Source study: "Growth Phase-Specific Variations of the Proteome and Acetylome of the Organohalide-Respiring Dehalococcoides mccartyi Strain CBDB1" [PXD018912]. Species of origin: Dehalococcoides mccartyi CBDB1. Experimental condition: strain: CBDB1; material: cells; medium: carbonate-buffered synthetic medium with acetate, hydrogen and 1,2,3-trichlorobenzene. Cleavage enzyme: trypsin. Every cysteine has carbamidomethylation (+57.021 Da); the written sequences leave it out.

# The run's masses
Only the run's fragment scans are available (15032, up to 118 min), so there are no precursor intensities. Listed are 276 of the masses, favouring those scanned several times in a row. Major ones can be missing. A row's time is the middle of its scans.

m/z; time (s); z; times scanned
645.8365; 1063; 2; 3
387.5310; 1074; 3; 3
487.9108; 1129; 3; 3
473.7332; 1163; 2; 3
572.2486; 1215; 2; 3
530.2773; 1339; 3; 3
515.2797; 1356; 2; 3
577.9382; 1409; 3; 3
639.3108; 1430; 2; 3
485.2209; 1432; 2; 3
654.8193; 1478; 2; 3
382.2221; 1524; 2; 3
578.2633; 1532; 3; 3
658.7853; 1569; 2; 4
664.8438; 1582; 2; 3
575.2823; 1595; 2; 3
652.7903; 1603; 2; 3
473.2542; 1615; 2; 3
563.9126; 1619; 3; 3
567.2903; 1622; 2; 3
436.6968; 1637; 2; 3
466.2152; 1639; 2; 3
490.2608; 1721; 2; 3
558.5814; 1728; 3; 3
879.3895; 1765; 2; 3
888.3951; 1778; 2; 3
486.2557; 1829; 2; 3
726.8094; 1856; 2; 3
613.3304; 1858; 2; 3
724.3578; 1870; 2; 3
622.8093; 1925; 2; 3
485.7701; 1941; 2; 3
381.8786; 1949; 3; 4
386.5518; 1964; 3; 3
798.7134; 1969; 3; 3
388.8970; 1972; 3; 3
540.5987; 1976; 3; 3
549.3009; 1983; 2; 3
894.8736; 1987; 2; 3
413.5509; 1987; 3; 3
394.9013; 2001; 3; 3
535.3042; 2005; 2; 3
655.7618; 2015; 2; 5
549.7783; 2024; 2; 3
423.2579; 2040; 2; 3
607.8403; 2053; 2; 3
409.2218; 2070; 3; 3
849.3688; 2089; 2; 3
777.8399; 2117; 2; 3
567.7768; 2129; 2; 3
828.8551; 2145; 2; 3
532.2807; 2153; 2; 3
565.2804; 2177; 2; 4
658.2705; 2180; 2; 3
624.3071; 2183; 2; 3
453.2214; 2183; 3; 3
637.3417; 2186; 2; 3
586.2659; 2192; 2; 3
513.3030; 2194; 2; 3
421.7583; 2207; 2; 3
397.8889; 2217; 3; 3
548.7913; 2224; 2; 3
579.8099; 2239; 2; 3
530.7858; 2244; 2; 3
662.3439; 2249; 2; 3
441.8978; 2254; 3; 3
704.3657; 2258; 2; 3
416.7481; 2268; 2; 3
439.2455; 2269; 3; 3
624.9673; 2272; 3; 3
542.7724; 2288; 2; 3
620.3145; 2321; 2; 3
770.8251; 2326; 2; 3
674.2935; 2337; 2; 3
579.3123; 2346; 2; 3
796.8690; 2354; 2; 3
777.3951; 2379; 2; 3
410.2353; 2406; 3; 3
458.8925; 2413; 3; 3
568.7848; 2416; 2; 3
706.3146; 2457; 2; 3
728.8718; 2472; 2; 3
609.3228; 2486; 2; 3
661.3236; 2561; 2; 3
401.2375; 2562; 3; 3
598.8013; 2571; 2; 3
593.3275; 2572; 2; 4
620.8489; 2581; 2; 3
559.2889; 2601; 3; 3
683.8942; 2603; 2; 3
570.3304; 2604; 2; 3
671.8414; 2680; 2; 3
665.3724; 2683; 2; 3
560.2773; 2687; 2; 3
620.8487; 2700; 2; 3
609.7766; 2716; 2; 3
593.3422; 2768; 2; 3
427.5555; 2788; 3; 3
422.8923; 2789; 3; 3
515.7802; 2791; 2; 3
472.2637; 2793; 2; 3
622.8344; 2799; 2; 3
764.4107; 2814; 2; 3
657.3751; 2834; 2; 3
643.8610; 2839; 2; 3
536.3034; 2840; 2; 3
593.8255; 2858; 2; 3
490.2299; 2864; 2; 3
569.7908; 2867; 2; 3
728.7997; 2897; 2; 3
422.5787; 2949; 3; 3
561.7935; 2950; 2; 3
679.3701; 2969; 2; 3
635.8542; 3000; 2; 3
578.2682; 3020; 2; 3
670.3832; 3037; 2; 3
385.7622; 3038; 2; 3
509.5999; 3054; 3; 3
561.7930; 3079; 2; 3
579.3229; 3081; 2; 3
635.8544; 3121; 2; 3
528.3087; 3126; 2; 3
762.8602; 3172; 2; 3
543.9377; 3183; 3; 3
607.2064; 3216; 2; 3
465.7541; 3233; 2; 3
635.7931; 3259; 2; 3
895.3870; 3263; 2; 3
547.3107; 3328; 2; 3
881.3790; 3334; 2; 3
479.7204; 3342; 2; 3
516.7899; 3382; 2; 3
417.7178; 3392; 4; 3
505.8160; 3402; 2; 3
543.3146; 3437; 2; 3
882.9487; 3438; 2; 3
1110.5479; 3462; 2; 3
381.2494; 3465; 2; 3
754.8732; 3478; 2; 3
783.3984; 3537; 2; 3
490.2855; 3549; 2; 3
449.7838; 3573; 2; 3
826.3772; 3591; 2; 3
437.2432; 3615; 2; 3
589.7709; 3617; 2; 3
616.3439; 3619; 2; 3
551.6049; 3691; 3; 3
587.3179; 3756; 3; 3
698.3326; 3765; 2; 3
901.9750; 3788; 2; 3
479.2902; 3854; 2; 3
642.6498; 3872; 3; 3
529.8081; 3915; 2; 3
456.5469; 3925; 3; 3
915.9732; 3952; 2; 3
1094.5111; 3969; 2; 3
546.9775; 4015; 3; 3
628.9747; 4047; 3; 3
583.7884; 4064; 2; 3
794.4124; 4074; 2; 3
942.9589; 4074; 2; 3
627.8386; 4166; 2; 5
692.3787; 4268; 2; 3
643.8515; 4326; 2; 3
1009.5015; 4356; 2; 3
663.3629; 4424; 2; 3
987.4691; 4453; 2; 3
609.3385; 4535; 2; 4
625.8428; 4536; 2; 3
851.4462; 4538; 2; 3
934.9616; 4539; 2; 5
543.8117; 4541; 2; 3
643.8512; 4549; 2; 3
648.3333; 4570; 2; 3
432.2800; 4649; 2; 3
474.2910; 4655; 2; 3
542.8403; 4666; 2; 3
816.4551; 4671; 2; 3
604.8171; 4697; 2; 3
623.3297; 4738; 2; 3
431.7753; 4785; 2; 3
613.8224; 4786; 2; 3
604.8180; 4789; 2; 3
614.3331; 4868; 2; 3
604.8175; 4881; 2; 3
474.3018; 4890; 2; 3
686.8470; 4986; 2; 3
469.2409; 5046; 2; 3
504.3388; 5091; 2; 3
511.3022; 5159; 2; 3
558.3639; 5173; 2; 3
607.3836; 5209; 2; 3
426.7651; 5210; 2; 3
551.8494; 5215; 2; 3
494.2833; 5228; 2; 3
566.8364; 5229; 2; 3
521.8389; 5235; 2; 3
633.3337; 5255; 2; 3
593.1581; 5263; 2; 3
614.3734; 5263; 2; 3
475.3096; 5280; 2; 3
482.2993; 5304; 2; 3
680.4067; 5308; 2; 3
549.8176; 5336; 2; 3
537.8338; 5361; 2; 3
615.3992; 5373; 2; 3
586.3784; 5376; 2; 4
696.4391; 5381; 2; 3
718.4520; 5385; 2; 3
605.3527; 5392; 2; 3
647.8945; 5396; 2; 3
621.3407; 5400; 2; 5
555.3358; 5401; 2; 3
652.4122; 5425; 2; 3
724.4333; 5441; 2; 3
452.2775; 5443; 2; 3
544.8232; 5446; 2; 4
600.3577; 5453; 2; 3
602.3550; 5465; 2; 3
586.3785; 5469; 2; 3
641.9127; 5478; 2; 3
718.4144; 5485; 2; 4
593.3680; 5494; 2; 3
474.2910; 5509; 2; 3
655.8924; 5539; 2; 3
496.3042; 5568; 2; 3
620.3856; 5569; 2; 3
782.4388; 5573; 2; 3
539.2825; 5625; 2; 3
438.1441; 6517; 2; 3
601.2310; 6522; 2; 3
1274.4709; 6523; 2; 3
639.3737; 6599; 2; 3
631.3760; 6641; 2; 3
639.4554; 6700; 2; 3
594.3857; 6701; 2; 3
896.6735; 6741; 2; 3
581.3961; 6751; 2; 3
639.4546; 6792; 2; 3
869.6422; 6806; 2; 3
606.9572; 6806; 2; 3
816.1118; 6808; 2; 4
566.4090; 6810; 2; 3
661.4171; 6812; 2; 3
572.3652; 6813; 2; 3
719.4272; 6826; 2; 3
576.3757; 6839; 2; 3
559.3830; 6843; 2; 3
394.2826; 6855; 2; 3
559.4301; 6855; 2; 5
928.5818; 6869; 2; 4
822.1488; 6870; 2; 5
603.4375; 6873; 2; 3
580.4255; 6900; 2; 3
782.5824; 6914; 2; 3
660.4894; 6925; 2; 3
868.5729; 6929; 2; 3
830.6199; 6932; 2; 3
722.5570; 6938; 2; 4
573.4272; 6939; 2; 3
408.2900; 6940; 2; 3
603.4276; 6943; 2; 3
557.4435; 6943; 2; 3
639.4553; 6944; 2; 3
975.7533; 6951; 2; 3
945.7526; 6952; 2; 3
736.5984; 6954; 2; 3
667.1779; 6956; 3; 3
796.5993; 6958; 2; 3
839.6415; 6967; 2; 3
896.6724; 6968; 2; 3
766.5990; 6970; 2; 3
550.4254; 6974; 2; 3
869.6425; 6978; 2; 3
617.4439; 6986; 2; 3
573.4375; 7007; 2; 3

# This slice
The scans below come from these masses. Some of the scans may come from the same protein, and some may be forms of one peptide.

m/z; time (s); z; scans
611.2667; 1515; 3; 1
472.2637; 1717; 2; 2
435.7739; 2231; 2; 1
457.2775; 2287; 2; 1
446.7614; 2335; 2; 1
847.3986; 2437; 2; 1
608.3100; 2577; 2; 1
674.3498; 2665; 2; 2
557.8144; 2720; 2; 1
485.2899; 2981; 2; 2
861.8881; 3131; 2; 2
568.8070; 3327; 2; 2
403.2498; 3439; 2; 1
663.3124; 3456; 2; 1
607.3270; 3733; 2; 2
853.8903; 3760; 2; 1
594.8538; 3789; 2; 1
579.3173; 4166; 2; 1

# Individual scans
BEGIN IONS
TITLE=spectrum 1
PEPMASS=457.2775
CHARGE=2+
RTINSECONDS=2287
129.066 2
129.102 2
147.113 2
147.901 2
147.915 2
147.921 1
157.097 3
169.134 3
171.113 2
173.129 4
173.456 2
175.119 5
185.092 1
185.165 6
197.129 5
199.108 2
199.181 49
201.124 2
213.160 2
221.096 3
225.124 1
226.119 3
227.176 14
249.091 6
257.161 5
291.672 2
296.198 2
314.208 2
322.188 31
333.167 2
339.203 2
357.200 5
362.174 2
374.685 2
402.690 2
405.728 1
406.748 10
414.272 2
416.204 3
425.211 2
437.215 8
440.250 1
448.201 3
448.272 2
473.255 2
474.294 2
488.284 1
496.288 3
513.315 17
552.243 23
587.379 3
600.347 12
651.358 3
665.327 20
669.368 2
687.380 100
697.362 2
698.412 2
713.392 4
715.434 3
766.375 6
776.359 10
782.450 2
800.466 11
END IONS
What each peak is: 175.12 y1, 513.32 y4, 257.16 y4²⁺, 600.35 y5, 687.38 y6, 800.47 y7, 227.18 b2, 314.21 b3, 496.29 y4-NH3, 291.67 y5-H2O²⁺, 669.37 y6-H2O, 782.45 y7-H2O, 296.20 b3-H2O, 199.18 a2, 448.27 p-H2O²⁺, 157.10 internal SP-CO, 173.13 internal LS-CO, 185.09 internal SP, 201.12 internal LS, 339.20 internal PIQ
Possible sequences: {"LLSSPIQR": 0.90}
From: RNA helicase (cbdbA189, A0A916NYD8)

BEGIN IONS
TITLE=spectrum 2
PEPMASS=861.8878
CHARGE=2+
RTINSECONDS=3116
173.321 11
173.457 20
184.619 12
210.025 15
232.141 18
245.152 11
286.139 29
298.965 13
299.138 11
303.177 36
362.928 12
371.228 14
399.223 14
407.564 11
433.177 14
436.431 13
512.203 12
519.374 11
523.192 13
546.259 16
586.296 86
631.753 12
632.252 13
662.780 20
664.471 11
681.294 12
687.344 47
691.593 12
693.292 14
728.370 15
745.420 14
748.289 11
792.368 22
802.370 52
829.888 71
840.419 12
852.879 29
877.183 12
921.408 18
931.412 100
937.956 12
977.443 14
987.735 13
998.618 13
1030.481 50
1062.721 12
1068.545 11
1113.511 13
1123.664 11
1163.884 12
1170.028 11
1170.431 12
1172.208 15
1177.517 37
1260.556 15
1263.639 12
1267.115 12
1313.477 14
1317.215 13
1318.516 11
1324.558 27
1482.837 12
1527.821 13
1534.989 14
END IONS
What each peak is: 232.14 y2, 303.18 y3, 586.30 y6, 687.34 y7, 802.37 y8, 931.41 y9, 1030.48 y10, 1177.52 y11, 1324.56 y12, 662.78 y12²⁺, 286.14 b3, 399.22 b4, 546.26 b5, 693.29 b6, 792.37 b7, 921.41 b8, 1113.51 y11-CH4SO, 1260.56 y12-CH4SO, 728.37 b7-CH4SO, 371.23 a4, 829.89 p-CH4SO²⁺, 852.88 p-H2O²⁺, 433.18 internal GDLM(+15.99), 523.19 internal DLM(+15.99)M(+15.99)
Possible sequences: {"IGDLM(+15.99)M(+15.99)VEDTPADAGR": 0.99}
From: Transcription termination/antitermination protein NusA (nusA, A0A916KMJ6)

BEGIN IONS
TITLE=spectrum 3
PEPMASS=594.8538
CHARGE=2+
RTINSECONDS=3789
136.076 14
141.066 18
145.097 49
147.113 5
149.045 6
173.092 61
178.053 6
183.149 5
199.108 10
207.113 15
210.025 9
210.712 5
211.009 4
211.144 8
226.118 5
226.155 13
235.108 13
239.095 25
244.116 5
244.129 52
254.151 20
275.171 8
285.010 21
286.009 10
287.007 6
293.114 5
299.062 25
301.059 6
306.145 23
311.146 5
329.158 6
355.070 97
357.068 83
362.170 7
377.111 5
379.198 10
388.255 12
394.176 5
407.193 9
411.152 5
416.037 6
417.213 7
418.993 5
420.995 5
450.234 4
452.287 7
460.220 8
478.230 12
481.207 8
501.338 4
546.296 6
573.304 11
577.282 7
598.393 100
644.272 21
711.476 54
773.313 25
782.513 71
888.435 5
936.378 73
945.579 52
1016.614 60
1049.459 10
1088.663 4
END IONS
What each peak is: 147.11 y1, 275.17 y2, 388.26 y3, 501.34 y4, 598.39 y5, 711.48 y6, 782.51 y7, 945.58 y8, 1016.61 y9, 173.09 b2, 244.13 b3, 407.19 b4, 478.23 b5, 226.12 b3-H2O, 460.22 b5-H2O, 573.30 b6-H2O, 145.10 a2, 379.20 a4, 450.23 a5, 183.15 internal LP-CO, 207.11 internal AY-CO, 211.14 internal LP, 235.11 internal AY, 306.15 internal AAY, 452.29 internal PIIQ, 136.08 immonium Y
Possible sequences: {"TAAYALPIIQK": 0.99}
From: RNA helicase (cbdbA189, A0A916NYD8)

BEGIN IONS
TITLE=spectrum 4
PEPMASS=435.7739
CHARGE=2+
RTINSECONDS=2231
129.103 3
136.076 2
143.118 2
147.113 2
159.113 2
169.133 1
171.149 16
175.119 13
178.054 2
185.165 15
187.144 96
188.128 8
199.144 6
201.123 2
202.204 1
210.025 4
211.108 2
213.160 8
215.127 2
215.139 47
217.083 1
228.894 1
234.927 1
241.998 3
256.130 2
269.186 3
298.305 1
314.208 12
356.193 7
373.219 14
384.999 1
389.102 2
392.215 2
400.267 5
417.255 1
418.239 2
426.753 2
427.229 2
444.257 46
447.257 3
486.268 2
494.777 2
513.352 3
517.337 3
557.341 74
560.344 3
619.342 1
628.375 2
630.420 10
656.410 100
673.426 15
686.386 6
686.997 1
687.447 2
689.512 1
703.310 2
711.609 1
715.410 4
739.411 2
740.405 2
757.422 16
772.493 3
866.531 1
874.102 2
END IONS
What each peak is: 175.12 y1, 373.22 y3, 444.26 y4, 557.34 y5, 656.41 y6, 215.14 b2, 314.21 b3, 356.19 y3-NH3, 427.23 y4-NH3, 187.14 a2, 185.17 internal LV-CO, 213.16 internal LV
Possible sequences: {"TLVIAPTR": 0.65, "TLVLAPTR": 0.35}
The I/L forms fit the peaks equally well.
From: RNA helicase (cbdbA189, A0A916NYD8)

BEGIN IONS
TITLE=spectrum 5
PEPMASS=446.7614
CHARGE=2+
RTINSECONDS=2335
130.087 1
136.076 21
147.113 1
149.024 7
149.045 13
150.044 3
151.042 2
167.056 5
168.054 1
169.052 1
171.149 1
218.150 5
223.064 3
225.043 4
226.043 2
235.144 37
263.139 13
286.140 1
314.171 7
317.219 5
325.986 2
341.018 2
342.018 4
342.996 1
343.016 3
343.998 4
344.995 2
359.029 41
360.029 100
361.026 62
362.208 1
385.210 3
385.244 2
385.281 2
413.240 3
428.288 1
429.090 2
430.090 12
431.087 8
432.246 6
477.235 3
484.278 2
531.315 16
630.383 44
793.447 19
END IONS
What each peak is: 147.11 y1, 218.15 y2, 317.22 y3, 432.25 y4, 531.32 y5, 630.38 y6, 793.45 y7, 263.14 b2, 362.21 b3, 130.09 y1-NH3, 235.14 a2, 286.14 internal DVA, 314.17 internal VVD, 385.21 internal VDVA, 413.24 internal VVDV, 477.24 internal YVVD, 136.08 immonium Y
Possible sequences: {"VYVVDVAK": 0.99}
From: Transcription termination/antitermination protein NusA (nusA, A0A916KMJ6)

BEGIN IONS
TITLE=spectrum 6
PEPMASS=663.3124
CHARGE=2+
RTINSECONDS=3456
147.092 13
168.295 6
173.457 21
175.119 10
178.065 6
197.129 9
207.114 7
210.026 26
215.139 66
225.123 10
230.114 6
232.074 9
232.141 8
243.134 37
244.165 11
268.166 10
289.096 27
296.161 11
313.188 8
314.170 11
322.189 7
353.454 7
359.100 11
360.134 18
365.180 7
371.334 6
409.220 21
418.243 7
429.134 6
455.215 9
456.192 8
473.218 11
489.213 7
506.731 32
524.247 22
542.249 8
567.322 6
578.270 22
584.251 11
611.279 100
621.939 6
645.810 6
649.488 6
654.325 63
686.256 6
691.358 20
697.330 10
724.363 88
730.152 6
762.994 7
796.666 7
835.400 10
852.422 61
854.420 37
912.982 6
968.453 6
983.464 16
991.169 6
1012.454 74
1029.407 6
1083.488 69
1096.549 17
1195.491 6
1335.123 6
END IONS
What each peak is: 175.12 y1, 322.19 y2, 409.22 y3, 524.25 y4, 611.28 y5, 724.36 y6, 852.42 y7, 1012.45 y8, 506.73 y8²⁺, 1083.49 y9, 542.25 y9²⁺, 243.13 b2, 314.17 b3, 835.40 y7-NH3, 225.12 b2-H2O, 296.16 b3-H2O, 456.19 b4-H2O, 584.25 b5-H2O, 697.33 b6-H2O, 215.14 a2, 232.07 internal AC, 289.10 internal CQ, 360.13 internal ACQ, 473.22 internal LACQ, 489.21 internal CQIS
Possible sequences: {"ELACQISDSFR": 0.99}
From: RNA helicase (cbdbA189, A0A916NYD8)

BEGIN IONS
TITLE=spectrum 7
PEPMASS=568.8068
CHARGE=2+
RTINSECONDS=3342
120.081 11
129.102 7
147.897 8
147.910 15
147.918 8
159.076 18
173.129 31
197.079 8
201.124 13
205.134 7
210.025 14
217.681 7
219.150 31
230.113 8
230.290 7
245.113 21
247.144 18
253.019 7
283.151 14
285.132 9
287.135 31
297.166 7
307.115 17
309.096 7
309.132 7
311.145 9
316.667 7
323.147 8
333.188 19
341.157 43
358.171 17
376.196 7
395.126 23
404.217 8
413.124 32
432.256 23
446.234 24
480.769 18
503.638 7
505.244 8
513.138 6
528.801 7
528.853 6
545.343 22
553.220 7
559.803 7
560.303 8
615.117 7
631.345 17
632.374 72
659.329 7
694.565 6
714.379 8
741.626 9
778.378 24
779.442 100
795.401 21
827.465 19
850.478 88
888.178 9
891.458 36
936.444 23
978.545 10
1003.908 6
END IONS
What each peak is: 333.19 y3, 432.26 y4, 545.34 y5, 632.37 y6, 779.44 y7, 850.48 y8, 978.55 y9, 159.08 b2, 287.14 b3, 358.17 b4, 505.24 b5, 480.77 y9-H2O²⁺, 559.80 p-H2O²⁺, 173.13 internal SL-CO, 201.12 internal SL, 120.08 immonium F, 560.30 p-H2O²⁺ M+1
Possible sequences: {"TGQAFSLVTGR": 0.99}
From: RNA helicase (cbdbA189, A0A916NYD8)

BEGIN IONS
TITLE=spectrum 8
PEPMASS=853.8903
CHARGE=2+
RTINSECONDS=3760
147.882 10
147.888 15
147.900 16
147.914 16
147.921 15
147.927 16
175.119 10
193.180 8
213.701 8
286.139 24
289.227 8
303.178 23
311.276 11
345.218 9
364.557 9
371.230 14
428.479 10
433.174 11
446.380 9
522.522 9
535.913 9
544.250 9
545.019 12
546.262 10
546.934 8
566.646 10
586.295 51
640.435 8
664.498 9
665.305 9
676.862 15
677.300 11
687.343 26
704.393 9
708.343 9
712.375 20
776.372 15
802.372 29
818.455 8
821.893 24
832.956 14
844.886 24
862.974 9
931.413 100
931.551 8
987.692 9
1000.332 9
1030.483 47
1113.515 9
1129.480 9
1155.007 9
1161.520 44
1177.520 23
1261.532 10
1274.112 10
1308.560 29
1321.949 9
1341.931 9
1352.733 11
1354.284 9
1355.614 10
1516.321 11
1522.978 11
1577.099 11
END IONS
Relative to scan 2, the neutral mass is about 15.99 Da lighter. The peaks in common include scan 2's b3, b5, y3, y6, y7, y8, y9 and y10. Moved by the same mass: scan 2's b6 to 677.30, b7 to 776.37, y11 to 1161.52, y12 to 1308.56.
What each peak is: 175.12 y1, 303.18 y3, 586.30 y6, 687.34 y7, 802.37 y8, 931.41 y9, 1030.48 y10, 1161.52 y11, 1308.56 y12, 286.14 b3, 546.26 b5, 677.30 b6, 776.37 b7, 712.38 b7-CH4SO, 821.89 p-CH4SO²⁺, 844.89 p-H2O²⁺, 433.17 internal GDLM(+15.99)
Possible sequences: {"IGDLM(+15.99)MVEDTPADAGR": 0.95}
From: Transcription termination/antitermination protein NusA (nusA, A0A916KMJ6)

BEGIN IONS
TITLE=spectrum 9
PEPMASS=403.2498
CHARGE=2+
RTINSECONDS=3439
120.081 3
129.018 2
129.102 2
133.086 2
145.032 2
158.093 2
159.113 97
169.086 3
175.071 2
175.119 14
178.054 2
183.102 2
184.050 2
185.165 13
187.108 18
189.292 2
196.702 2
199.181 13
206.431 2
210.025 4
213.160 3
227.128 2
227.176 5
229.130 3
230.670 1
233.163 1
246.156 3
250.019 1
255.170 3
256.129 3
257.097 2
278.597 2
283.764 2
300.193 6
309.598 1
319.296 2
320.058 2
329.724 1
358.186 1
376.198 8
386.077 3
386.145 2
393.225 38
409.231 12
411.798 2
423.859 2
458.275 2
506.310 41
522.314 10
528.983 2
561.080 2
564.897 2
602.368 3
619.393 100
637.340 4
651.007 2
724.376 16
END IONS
What each peak is: 175.12 y1, 246.16 y2, 393.23 y3, 506.31 y4, 619.39 y5, 187.11 b2, 300.19 b3, 158.09 y1-NH3, 229.13 y2-NH3, 376.20 y3-NH3, 602.37 y5-NH3, 159.11 a2, 185.17 internal VL-CO, 199.18 internal LI-CO, 213.16 internal VL, 227.18 internal LI, 120.08 immonium F
Possible sequences: {"SVLIFAR": 0.99}
From: RNA helicase (cbdbA189, A0A916NYD8)

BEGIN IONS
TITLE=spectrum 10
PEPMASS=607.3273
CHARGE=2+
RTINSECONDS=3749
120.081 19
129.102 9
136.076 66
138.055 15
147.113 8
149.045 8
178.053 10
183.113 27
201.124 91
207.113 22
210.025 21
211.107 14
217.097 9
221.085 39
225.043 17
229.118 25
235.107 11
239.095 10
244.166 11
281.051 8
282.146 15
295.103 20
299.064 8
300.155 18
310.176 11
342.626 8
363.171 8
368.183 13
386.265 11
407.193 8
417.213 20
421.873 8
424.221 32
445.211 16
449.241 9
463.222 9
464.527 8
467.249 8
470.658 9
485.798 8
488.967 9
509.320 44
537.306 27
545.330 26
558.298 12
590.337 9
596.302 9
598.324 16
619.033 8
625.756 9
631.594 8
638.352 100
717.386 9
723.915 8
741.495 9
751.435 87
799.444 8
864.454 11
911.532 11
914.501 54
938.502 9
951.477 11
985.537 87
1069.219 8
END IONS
What each peak is: 147.11 y1, 310.18 y2, 424.22 y3, 537.31 y4, 638.35 y5, 751.44 y6, 914.50 y7, 985.54 y8, 229.12 b2, 300.16 b3, 463.22 b4, 129.10 y1-H2O, 407.19 y3-NH3, 449.24 y7-NH3²⁺, 211.11 b2-H2O, 282.15 b3-H2O, 445.21 b4-H2O, 558.30 b5-H2O, 201.12 a2, 598.32 p-H2O²⁺, 207.11 internal AY-CO, 235.11 internal AY, 136.08 immonium Y
Possible sequences: {"EVAYLTINYK": 0.99}
From: Conserved domain protein (cbdbB27, A0A916KN22)

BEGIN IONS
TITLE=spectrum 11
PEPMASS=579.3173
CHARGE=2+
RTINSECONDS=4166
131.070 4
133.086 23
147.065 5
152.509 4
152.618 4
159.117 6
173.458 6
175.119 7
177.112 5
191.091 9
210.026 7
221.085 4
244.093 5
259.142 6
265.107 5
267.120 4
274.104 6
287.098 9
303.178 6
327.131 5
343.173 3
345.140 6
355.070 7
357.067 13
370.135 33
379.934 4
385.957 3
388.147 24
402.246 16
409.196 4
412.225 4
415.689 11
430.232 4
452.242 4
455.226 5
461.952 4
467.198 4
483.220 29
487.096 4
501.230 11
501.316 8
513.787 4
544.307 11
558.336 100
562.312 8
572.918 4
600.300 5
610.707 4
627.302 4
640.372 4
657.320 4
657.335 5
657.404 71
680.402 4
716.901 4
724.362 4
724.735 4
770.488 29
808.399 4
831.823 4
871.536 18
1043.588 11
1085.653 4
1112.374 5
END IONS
What each peak is: 175.12 y1, 303.18 y2, 402.25 y3, 501.32 y4, 558.34 y5, 657.40 y6, 770.49 y7, 871.54 y8, 1043.59 y10, 287.10 b3, 388.15 b4, 501.23 b5, 600.30 b6, 657.32 b7, 640.37 y6-NH3, 513.79 y10-NH3²⁺, 370.14 b4-H2O, 483.22 b5-H2O, 274.10 internal GDT
Possible sequences: {"(+43.01)-AGDTLVGVVQR": 0.90}
From: Transcription termination/antitermination protein NusA (nusA, A0A916KMJ6)

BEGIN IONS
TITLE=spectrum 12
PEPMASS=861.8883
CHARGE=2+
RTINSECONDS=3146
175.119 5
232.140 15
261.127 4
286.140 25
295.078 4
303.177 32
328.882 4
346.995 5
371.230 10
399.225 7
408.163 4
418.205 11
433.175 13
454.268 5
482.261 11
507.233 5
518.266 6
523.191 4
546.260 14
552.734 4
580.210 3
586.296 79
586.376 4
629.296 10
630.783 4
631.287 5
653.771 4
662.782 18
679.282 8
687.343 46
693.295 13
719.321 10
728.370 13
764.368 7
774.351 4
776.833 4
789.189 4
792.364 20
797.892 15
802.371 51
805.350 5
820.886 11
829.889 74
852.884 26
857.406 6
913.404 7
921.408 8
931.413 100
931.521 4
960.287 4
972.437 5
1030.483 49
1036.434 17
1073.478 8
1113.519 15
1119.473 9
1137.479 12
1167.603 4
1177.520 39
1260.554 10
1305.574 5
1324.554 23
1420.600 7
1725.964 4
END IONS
The same precursor as scan 2. Shared peaks include that scan's y6, y7, y8, y9, y10, y11, y12 and y12²⁺.
What each peak is: 175.12 y1, 232.14 y2, 303.18 y3, 418.21 y4, 586.30 y6, 687.34 y7, 802.37 y8, 931.41 y9, 1030.48 y10, 1177.52 y11, 1324.55 y12, 662.78 y12²⁺, 719.32 y13²⁺, 776.83 y14²⁺, 805.35 y15²⁺, 286.14 b3, 399.23 b4, 546.26 b5, 693.30 b6, 792.36 b7, 921.41 b8, 1036.43 b9, 1137.48 b10, 1305.57 b12, 1420.60 b13, 913.40 y9-H2O, 507.23 y10-NH3²⁺, 1113.52 y11-CH4SO, 1260.55 y12-CH4SO, 630.78 y12-CH4SO²⁺, 653.77 y12-H2O²⁺, 482.26 b5-CH4SO, 629.30 b6-CH4SO, 728.37 b7-CH4SO, 774.35 b7-H2O, 857.41 b8-CH4SO, 972.44 b9-CH4SO, 1073.48 b10-CH4SO, 1119.47 b10-H2O, 371.23 a4, 518.27 a5, 764.37 a7, 829.89 p-CH4SO²⁺, 852.88 p-H2O²⁺, 261.13 internal LM(+15.99), 295.08 internal M(+15.99)M(+15.99), 408.16 internal LM(+15.99)M(+15.99), 433.18 internal GDLM(+15.99), 523.19 internal DLM(+15.99)M(+15.99), 631.29 y12-CH4SO²⁺ M+1
Possible sequences: {"IGDLM(+15.99)M(+15.99)VEDTPADAGR": 0.99}
From: Transcription termination/antitermination protein NusA (nusA, A0A916KMJ6)

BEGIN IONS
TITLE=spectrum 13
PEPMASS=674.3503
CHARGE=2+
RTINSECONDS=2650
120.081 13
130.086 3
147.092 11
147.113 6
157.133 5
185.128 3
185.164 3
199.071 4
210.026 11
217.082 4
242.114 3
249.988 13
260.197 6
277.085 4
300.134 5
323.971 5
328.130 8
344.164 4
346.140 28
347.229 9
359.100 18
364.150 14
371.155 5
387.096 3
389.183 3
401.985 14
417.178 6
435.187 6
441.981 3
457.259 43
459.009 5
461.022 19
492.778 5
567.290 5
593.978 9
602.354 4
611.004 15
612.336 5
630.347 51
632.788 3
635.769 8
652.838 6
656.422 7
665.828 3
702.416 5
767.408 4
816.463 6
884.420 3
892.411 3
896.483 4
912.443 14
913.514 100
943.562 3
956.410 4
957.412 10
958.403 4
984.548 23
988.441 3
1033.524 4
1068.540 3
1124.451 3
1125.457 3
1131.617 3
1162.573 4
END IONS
What each peak is: 147.11 y1, 347.23 y3, 702.42 y6, 816.46 y7, 913.51 y8, 457.26 y8²⁺, 984.55 y9, 492.78 y9²⁺, 1131.62 y10, 217.08 b2, 364.15 b3, 435.19 b4, 130.09 y1-NH3, 896.48 y8-NH3, 199.07 b2-H2O, 346.14 b3-H2O, 417.18 b4-H2O, 567.29 internal PNQNI, 120.08 immonium F
Possible sequences: {"ESFAPNQNITVK": 0.99}
From: Transcription termination/antitermination protein NusA (nusA, A0A916KMJ6)

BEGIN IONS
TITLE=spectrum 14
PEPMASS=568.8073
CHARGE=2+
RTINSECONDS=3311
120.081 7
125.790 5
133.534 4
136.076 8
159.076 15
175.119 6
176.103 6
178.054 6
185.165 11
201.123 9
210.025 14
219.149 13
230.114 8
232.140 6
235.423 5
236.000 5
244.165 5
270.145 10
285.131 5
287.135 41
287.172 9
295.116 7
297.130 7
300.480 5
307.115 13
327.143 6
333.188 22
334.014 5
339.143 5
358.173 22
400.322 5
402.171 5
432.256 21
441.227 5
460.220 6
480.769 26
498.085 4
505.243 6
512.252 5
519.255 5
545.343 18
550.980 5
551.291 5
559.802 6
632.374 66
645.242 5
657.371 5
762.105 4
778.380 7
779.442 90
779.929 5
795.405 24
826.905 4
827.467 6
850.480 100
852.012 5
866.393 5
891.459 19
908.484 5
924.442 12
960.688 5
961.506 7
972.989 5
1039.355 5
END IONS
The same precursor as scan 7. Recurring here: that scan's b4, b5, y3, y4, y5, y6, y7 and y8.
What each peak is: 175.12 y1, 232.14 y2, 333.19 y3, 432.26 y4, 545.34 y5, 632.37 y6, 779.44 y7, 850.48 y8, 159.08 b2, 287.14 b3, 358.17 b4, 505.24 b5, 961.51 y9-NH3, 480.77 y9-H2O²⁺, 559.80 p-H2O²⁺, 201.12 internal SL, 120.08 immonium F
Possible sequences: {"TGQAFSLVTGR": 0.99}
From: RNA helicase (cbdbA189, A0A916NYD8)

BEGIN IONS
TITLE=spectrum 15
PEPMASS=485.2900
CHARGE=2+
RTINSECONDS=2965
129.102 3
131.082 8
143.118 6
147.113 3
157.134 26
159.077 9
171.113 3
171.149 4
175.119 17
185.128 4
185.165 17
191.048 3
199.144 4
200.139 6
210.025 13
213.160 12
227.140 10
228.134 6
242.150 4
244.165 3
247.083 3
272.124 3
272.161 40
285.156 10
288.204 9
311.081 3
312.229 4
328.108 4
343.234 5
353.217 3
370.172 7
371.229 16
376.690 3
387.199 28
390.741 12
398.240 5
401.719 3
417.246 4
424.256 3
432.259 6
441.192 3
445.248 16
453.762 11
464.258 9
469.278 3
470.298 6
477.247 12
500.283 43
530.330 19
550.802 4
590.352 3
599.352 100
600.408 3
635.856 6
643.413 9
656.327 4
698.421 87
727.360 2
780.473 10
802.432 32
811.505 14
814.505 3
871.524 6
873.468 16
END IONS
What each peak is: 175.12 y1, 387.20 y3, 500.28 y4, 599.35 y5, 698.42 y6, 811.51 y7, 159.08 b2, 272.16 b3, 371.23 b4, 470.30 b5, 370.17 y3-NH3, 353.22 b4-H2O, 131.08 a2, 244.17 a3, 343.23 a4, 157.13 internal AI-CO, 171.15 internal VV-CO, 185.13 internal AI, 185.17 internal IV-CO, 199.14 internal VV, 213.16 internal IV, 312.23 internal IVV
Possible sequences: {"SAIVVIPDR": 0.99}
From: Transcription termination/antitermination protein NusA (nusA, A0A916KMJ6)

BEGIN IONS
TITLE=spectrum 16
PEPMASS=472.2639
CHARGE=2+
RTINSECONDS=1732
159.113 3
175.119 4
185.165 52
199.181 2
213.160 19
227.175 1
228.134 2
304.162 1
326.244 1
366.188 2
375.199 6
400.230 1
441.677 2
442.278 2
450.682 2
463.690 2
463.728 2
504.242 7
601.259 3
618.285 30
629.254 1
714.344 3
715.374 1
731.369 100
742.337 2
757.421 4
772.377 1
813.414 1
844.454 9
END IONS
What each peak is: 175.12 y1, 304.16 y2, 375.20 y3, 504.24 y4, 618.29 y5, 731.37 y6, 366.19 y6²⁺, 844.45 y7, 213.16 b2, 326.24 b3, 601.26 y5-NH3, 714.34 y6-NH3, 185.17 a2, 199.18 internal IL-CO, 227.18 internal IL, 228.13 internal LN
Possible sequences: {"VILNEAER": 0.99}
From: Transcription termination/antitermination protein NusA (nusA, A0A916KMJ6)

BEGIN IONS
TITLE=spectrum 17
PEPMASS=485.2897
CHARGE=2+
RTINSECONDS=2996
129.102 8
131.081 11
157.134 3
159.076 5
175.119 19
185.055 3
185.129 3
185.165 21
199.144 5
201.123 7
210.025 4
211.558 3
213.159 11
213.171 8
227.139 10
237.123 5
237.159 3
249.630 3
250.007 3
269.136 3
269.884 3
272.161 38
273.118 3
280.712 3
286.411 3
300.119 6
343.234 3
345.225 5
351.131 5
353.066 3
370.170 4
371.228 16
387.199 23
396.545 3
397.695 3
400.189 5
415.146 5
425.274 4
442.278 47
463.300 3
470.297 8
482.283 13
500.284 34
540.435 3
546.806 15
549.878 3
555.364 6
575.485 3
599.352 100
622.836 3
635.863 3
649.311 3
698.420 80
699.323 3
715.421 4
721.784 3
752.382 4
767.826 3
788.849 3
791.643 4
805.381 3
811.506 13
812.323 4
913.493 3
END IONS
Same precursor as scan 15. Recurring here: that scan's b4, b5, y1, y3, y4, y5, y6 and y7.
What each peak is: 175.12 y1, 387.20 y3, 500.28 y4, 599.35 y5, 698.42 y6, 811.51 y7, 159.08 b2, 272.16 b3, 371.23 b4, 470.30 b5, 273.12 y2-NH3, 370.17 y3-NH3, 131.08 a2, 343.23 a4, 157.13 internal AI-CO, 185.13 internal AI, 185.17 internal IV-CO, 199.14 internal VV, 213.16 internal IV
Possible sequences: {"SAIVVIPDR": 0.99}
From: Transcription termination/antitermination protein NusA (nusA, A0A916KMJ6)

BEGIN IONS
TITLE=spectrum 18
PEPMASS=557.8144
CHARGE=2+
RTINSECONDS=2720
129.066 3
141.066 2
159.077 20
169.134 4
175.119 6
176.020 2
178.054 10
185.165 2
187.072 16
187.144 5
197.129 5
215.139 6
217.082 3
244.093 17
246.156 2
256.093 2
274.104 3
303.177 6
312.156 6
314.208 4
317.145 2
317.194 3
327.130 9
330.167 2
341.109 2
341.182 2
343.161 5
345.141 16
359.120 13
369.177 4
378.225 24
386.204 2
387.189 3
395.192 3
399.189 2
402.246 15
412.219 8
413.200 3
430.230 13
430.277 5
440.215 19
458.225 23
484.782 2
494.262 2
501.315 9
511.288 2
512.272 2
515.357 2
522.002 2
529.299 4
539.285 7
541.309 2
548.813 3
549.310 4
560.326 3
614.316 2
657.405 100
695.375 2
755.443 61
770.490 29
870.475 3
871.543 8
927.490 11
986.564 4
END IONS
Against scan 11, this peptide measures about 43.01 Da lighter. Shared peaks include scan 11's y1, y2, y3, y4, y6, y7 and y8. Moved by the same mass: scan 11's b3 to 244.09, b4 to 345.14, b5 to 458.23, b7 to 614.32.
What each peak is: 175.12 y1, 303.18 y2, 402.25 y3, 501.32 y4, 657.41 y6, 770.49 y7, 871.54 y8, 986.56 y9, 129.07 b2, 244.09 b3, 345.14 b4, 458.23 b5, 614.32 b7, 541.31 y5-NH3, 484.78 y9-H2O²⁺, 327.13 b4-H2O, 440.22 b5-H2O, 539.29 b6-H2O, 695.38 b8-H2O, 317.15 a4, 430.23 a5, 548.81 p-H2O²⁺, 187.14 internal TL-CO, 197.13 internal TL-H2O, 215.14 internal TL, 217.08 internal DT, 256.09 internal GDT-H2O, 274.10 internal GDT, 312.16 internal DTL-H2O, 314.21 internal TLV, 330.17 internal DTL, 387.19 internal GDTL, 549.31 p-H2O²⁺ M+1
Possible sequences: {"AGDTLVGVVQR": 0.99}
From: Transcription termination/antitermination protein NusA (nusA, A0A916KMJ6)

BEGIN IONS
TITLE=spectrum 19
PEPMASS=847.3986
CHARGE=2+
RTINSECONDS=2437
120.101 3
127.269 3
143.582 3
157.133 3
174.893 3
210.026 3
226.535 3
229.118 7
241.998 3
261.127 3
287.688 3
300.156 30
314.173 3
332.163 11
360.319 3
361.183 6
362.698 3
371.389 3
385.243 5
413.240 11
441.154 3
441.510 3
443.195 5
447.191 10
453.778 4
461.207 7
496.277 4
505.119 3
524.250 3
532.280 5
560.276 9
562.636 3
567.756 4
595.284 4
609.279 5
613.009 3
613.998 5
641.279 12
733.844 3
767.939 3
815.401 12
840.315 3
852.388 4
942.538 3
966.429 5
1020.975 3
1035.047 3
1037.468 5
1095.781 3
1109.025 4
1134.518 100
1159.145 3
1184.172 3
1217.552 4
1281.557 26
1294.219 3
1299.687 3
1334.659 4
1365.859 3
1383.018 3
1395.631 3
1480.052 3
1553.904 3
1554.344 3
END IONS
What each peak is: 361.18 y3, 524.25 y4, 595.28 y5, 852.39 y7, 966.43 y8, 1037.47 y9, 1134.52 y10, 567.76 y10²⁺, 1281.56 y11, 641.28 y11²⁺, 229.12 b2, 300.16 b3, 413.24 b4, 560.28 b5, 1217.55 y11-CH4SO, 609.28 y11-CH4SO²⁺, 496.28 b5-CH4SO, 385.24 a4, 532.28 a5, 815.40 p-CH4SO²⁺, 261.13 internal IM(+15.99), 314.17 internal EAI, 332.16 internal AIM(+15.99), 461.21 internal EAIM(+15.99)
Possible sequences: {"VEAIM(+15.99)PANEQAYGER": 0.99}
From: Transcription termination/antitermination protein NusA (nusA, A0A916KMJ6)

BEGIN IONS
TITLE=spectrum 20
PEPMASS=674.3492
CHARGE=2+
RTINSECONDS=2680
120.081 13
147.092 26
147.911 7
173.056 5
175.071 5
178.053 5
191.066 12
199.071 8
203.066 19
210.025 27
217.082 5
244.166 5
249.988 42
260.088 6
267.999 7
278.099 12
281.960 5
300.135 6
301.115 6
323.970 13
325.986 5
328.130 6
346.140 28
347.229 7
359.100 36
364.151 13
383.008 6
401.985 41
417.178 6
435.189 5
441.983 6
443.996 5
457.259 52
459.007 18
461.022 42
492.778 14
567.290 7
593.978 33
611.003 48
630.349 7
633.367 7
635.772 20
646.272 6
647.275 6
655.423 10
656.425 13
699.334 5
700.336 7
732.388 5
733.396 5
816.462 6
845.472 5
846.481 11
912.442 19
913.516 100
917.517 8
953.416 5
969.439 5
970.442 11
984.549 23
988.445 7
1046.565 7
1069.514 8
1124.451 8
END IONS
The same precursor as scan 13. The peaks in common include scan 13's b3, b4, y3, y7, y8, y8²⁺, y9 and y9²⁺.
What each peak is: 347.23 y3, 816.46 y7, 913.52 y8, 457.26 y8²⁺, 984.55 y9, 492.78 y9²⁺, 217.08 b2, 364.15 b3, 435.19 b4, 199.07 b2-H2O, 346.14 b3-H2O, 417.18 b4-H2O, 567.29 internal PNQNI, 120.08 immonium F
Possible sequences: {"ESFAPNQNITVK": 0.99}
From: Transcription termination/antitermination protein NusA (nusA, A0A916KMJ6)

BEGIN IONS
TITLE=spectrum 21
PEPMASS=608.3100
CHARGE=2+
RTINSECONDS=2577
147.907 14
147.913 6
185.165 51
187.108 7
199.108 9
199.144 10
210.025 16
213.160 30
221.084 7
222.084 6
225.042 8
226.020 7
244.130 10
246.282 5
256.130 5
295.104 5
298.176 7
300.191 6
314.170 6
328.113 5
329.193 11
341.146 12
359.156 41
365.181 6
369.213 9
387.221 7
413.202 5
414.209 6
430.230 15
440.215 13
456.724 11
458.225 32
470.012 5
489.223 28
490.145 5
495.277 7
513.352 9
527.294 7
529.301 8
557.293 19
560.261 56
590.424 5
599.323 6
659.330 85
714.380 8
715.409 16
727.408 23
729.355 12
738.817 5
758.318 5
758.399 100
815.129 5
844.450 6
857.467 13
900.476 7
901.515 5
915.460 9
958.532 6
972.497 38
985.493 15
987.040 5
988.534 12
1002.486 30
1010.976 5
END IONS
What each peak is: 329.19 y3, 489.22 y4, 560.26 y5, 659.33 y6, 758.40 y7, 857.47 y8, 972.50 y9, 244.13 b3, 359.16 b4, 458.23 b5, 557.29 b6, 341.15 b4-H2O, 440.22 b5-H2O, 430.23 a5, 529.30 a6, 199.14 internal VV, 314.17 internal VDV
Possible sequences: {"SGVDVVVACPGR": 0.99}
From: RNA helicase (cbdbA189, A0A916NYD8)

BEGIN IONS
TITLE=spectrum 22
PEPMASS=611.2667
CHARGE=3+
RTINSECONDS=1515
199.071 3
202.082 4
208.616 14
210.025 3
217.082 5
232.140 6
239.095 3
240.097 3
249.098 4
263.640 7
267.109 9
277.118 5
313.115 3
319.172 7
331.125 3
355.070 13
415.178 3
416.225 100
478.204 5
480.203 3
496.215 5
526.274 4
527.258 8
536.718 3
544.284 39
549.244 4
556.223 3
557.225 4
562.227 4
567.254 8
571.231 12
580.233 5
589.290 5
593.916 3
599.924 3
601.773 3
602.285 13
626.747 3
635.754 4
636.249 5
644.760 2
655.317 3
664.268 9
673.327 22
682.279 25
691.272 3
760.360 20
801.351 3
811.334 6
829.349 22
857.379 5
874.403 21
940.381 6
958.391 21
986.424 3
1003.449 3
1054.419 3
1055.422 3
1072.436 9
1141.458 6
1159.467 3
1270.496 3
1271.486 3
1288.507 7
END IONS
What each peak is: 232.14 y2, 319.17 y3, 416.23 y4, 208.62 y4²⁺, 544.28 y5, 673.33 y6, 760.36 y7, 874.40 y8, 1003.45 y9, 267.11 b2, 496.22 b4, 567.25 b5, 682.28 b6, 829.35 b7, 415.18 b7²⁺, 958.39 b8, 1072.44 b9, 536.72 b9²⁺, 1159.47 b10, 580.23 b10²⁺, 1288.51 b11, 644.76 b11²⁺, 526.27 y5-H2O, 527.26 y5-NH3, 263.64 y5-H2O²⁺, 655.32 y6-H2O, 857.38 y8-NH3, 986.42 y9-NH3, 249.10 b2-H2O, 478.20 b4-H2O, 240.10 b4-NH3²⁺, 549.24 b5-H2O, 664.27 b6-H2O, 811.33 b7-H2O, 940.38 b8-H2O, 1054.42 b9-H2O, 1141.46 b10-H2O, 571.23 b10-H2O²⁺, 1270.50 b11-H2O, 1271.49 b11-NH3, 635.75 b11-H2O²⁺, 636.25 b11-NH3²⁺, 801.35 a7, 199.07 internal SE-H2O, 202.08 internal NS, 217.08 internal SE, 277.12 internal FE, 313.12 internal ENS-H2O, 331.13 internal ENS, 1055.42 b9-H2O M+1
Possible sequences: {"EHTQADFENSEQPSGR": 0.99}
From: RNA helicase (cbdbA189, A0A916NYD8)

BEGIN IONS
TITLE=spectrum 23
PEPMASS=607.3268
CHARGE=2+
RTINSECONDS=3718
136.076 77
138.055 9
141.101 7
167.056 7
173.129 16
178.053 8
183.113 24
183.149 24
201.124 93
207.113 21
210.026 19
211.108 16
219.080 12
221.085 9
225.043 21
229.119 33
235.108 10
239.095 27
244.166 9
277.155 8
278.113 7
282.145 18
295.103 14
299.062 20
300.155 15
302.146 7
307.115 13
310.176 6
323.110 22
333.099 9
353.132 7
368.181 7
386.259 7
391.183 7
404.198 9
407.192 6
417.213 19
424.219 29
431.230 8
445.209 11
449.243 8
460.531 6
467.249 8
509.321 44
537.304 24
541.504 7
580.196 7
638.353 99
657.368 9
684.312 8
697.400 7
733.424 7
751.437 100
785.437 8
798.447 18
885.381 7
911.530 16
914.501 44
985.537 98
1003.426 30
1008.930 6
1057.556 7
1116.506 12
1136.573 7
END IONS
The same precursor as scan 10. The peaks in common include scan 10's b3, y2, y3, y4, y5, y6, y7 and y8.
What each peak is: 310.18 y2, 424.22 y3, 537.30 y4, 638.35 y5, 751.44 y6, 914.50 y7, 985.54 y8, 229.12 b2, 300.16 b3, 407.19 y3-NH3, 733.42 y6-H2O, 449.24 y7-NH3²⁺, 211.11 b2-H2O, 282.15 b3-H2O, 445.21 b4-H2O, 201.12 a2, 207.11 internal AY-CO, 235.11 internal AY, 277.16 internal YL, 278.11 internal NY, 136.08 immonium Y
Possible sequences: {"EVAYLTINYK": 0.99}
From: Conserved domain protein (cbdbB27, A0A916KN22)

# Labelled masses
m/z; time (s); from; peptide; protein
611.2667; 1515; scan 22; EHTQADFENSEQPSGR; cbdbA189
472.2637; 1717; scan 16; VILNEAER; nusA
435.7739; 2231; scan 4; TLVIAPTR (I or L uncertain); cbdbA189
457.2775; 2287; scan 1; LLSSPIQR; cbdbA189
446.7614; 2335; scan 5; VYVVDVAK; nusA
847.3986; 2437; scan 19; VEAIM(+15.99)PANEQAYGER; nusA
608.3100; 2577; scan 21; SGVDVVVACPGR; cbdbA189
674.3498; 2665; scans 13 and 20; ESFAPNQNITVK; nusA
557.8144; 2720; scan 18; AGDTLVGVVQR; nusA
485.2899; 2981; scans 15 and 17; SAIVVIPDR; nusA
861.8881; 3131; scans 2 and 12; IGDLM(+15.99)M(+15.99)VEDTPADAGR; nusA
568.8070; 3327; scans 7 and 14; TGQAFSLVTGR; cbdbA189
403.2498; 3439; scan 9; SVLIFAR; cbdbA189
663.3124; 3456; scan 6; ELACQISDSFR; cbdbA189
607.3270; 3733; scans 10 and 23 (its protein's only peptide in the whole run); EVAYLTINYK; cbdbB27 (rests on one peptide)
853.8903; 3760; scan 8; IGDLM(+15.99)MVEDTPADAGR; nusA
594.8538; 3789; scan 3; TAAYALPIIQK; cbdbA189
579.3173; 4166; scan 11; (+43.01)-AGDTLVGVVQR; nusA

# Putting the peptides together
- Scans 1, 3, 4, 6, 7, 9, 14, 21 and 22: 8 peptides of RNA helicase (cbdbA189, A0A916NYD8). These scans cover residues 52-62, 73-91, 119-130, 241-247, 336-346, 357-364 and 504-519 of its 561 residues.
- Scans 2, 5, 8, 11, 12, 13, 15, 16, 17, 18, 19 and 20: 7 peptides of Transcription termination/antitermination protein NusA (nusA, A0A916KMJ6). These scans cover residues 38-49, 90-105, 135-145, 158-172, 181-188 and 296-312 of its 491 residues.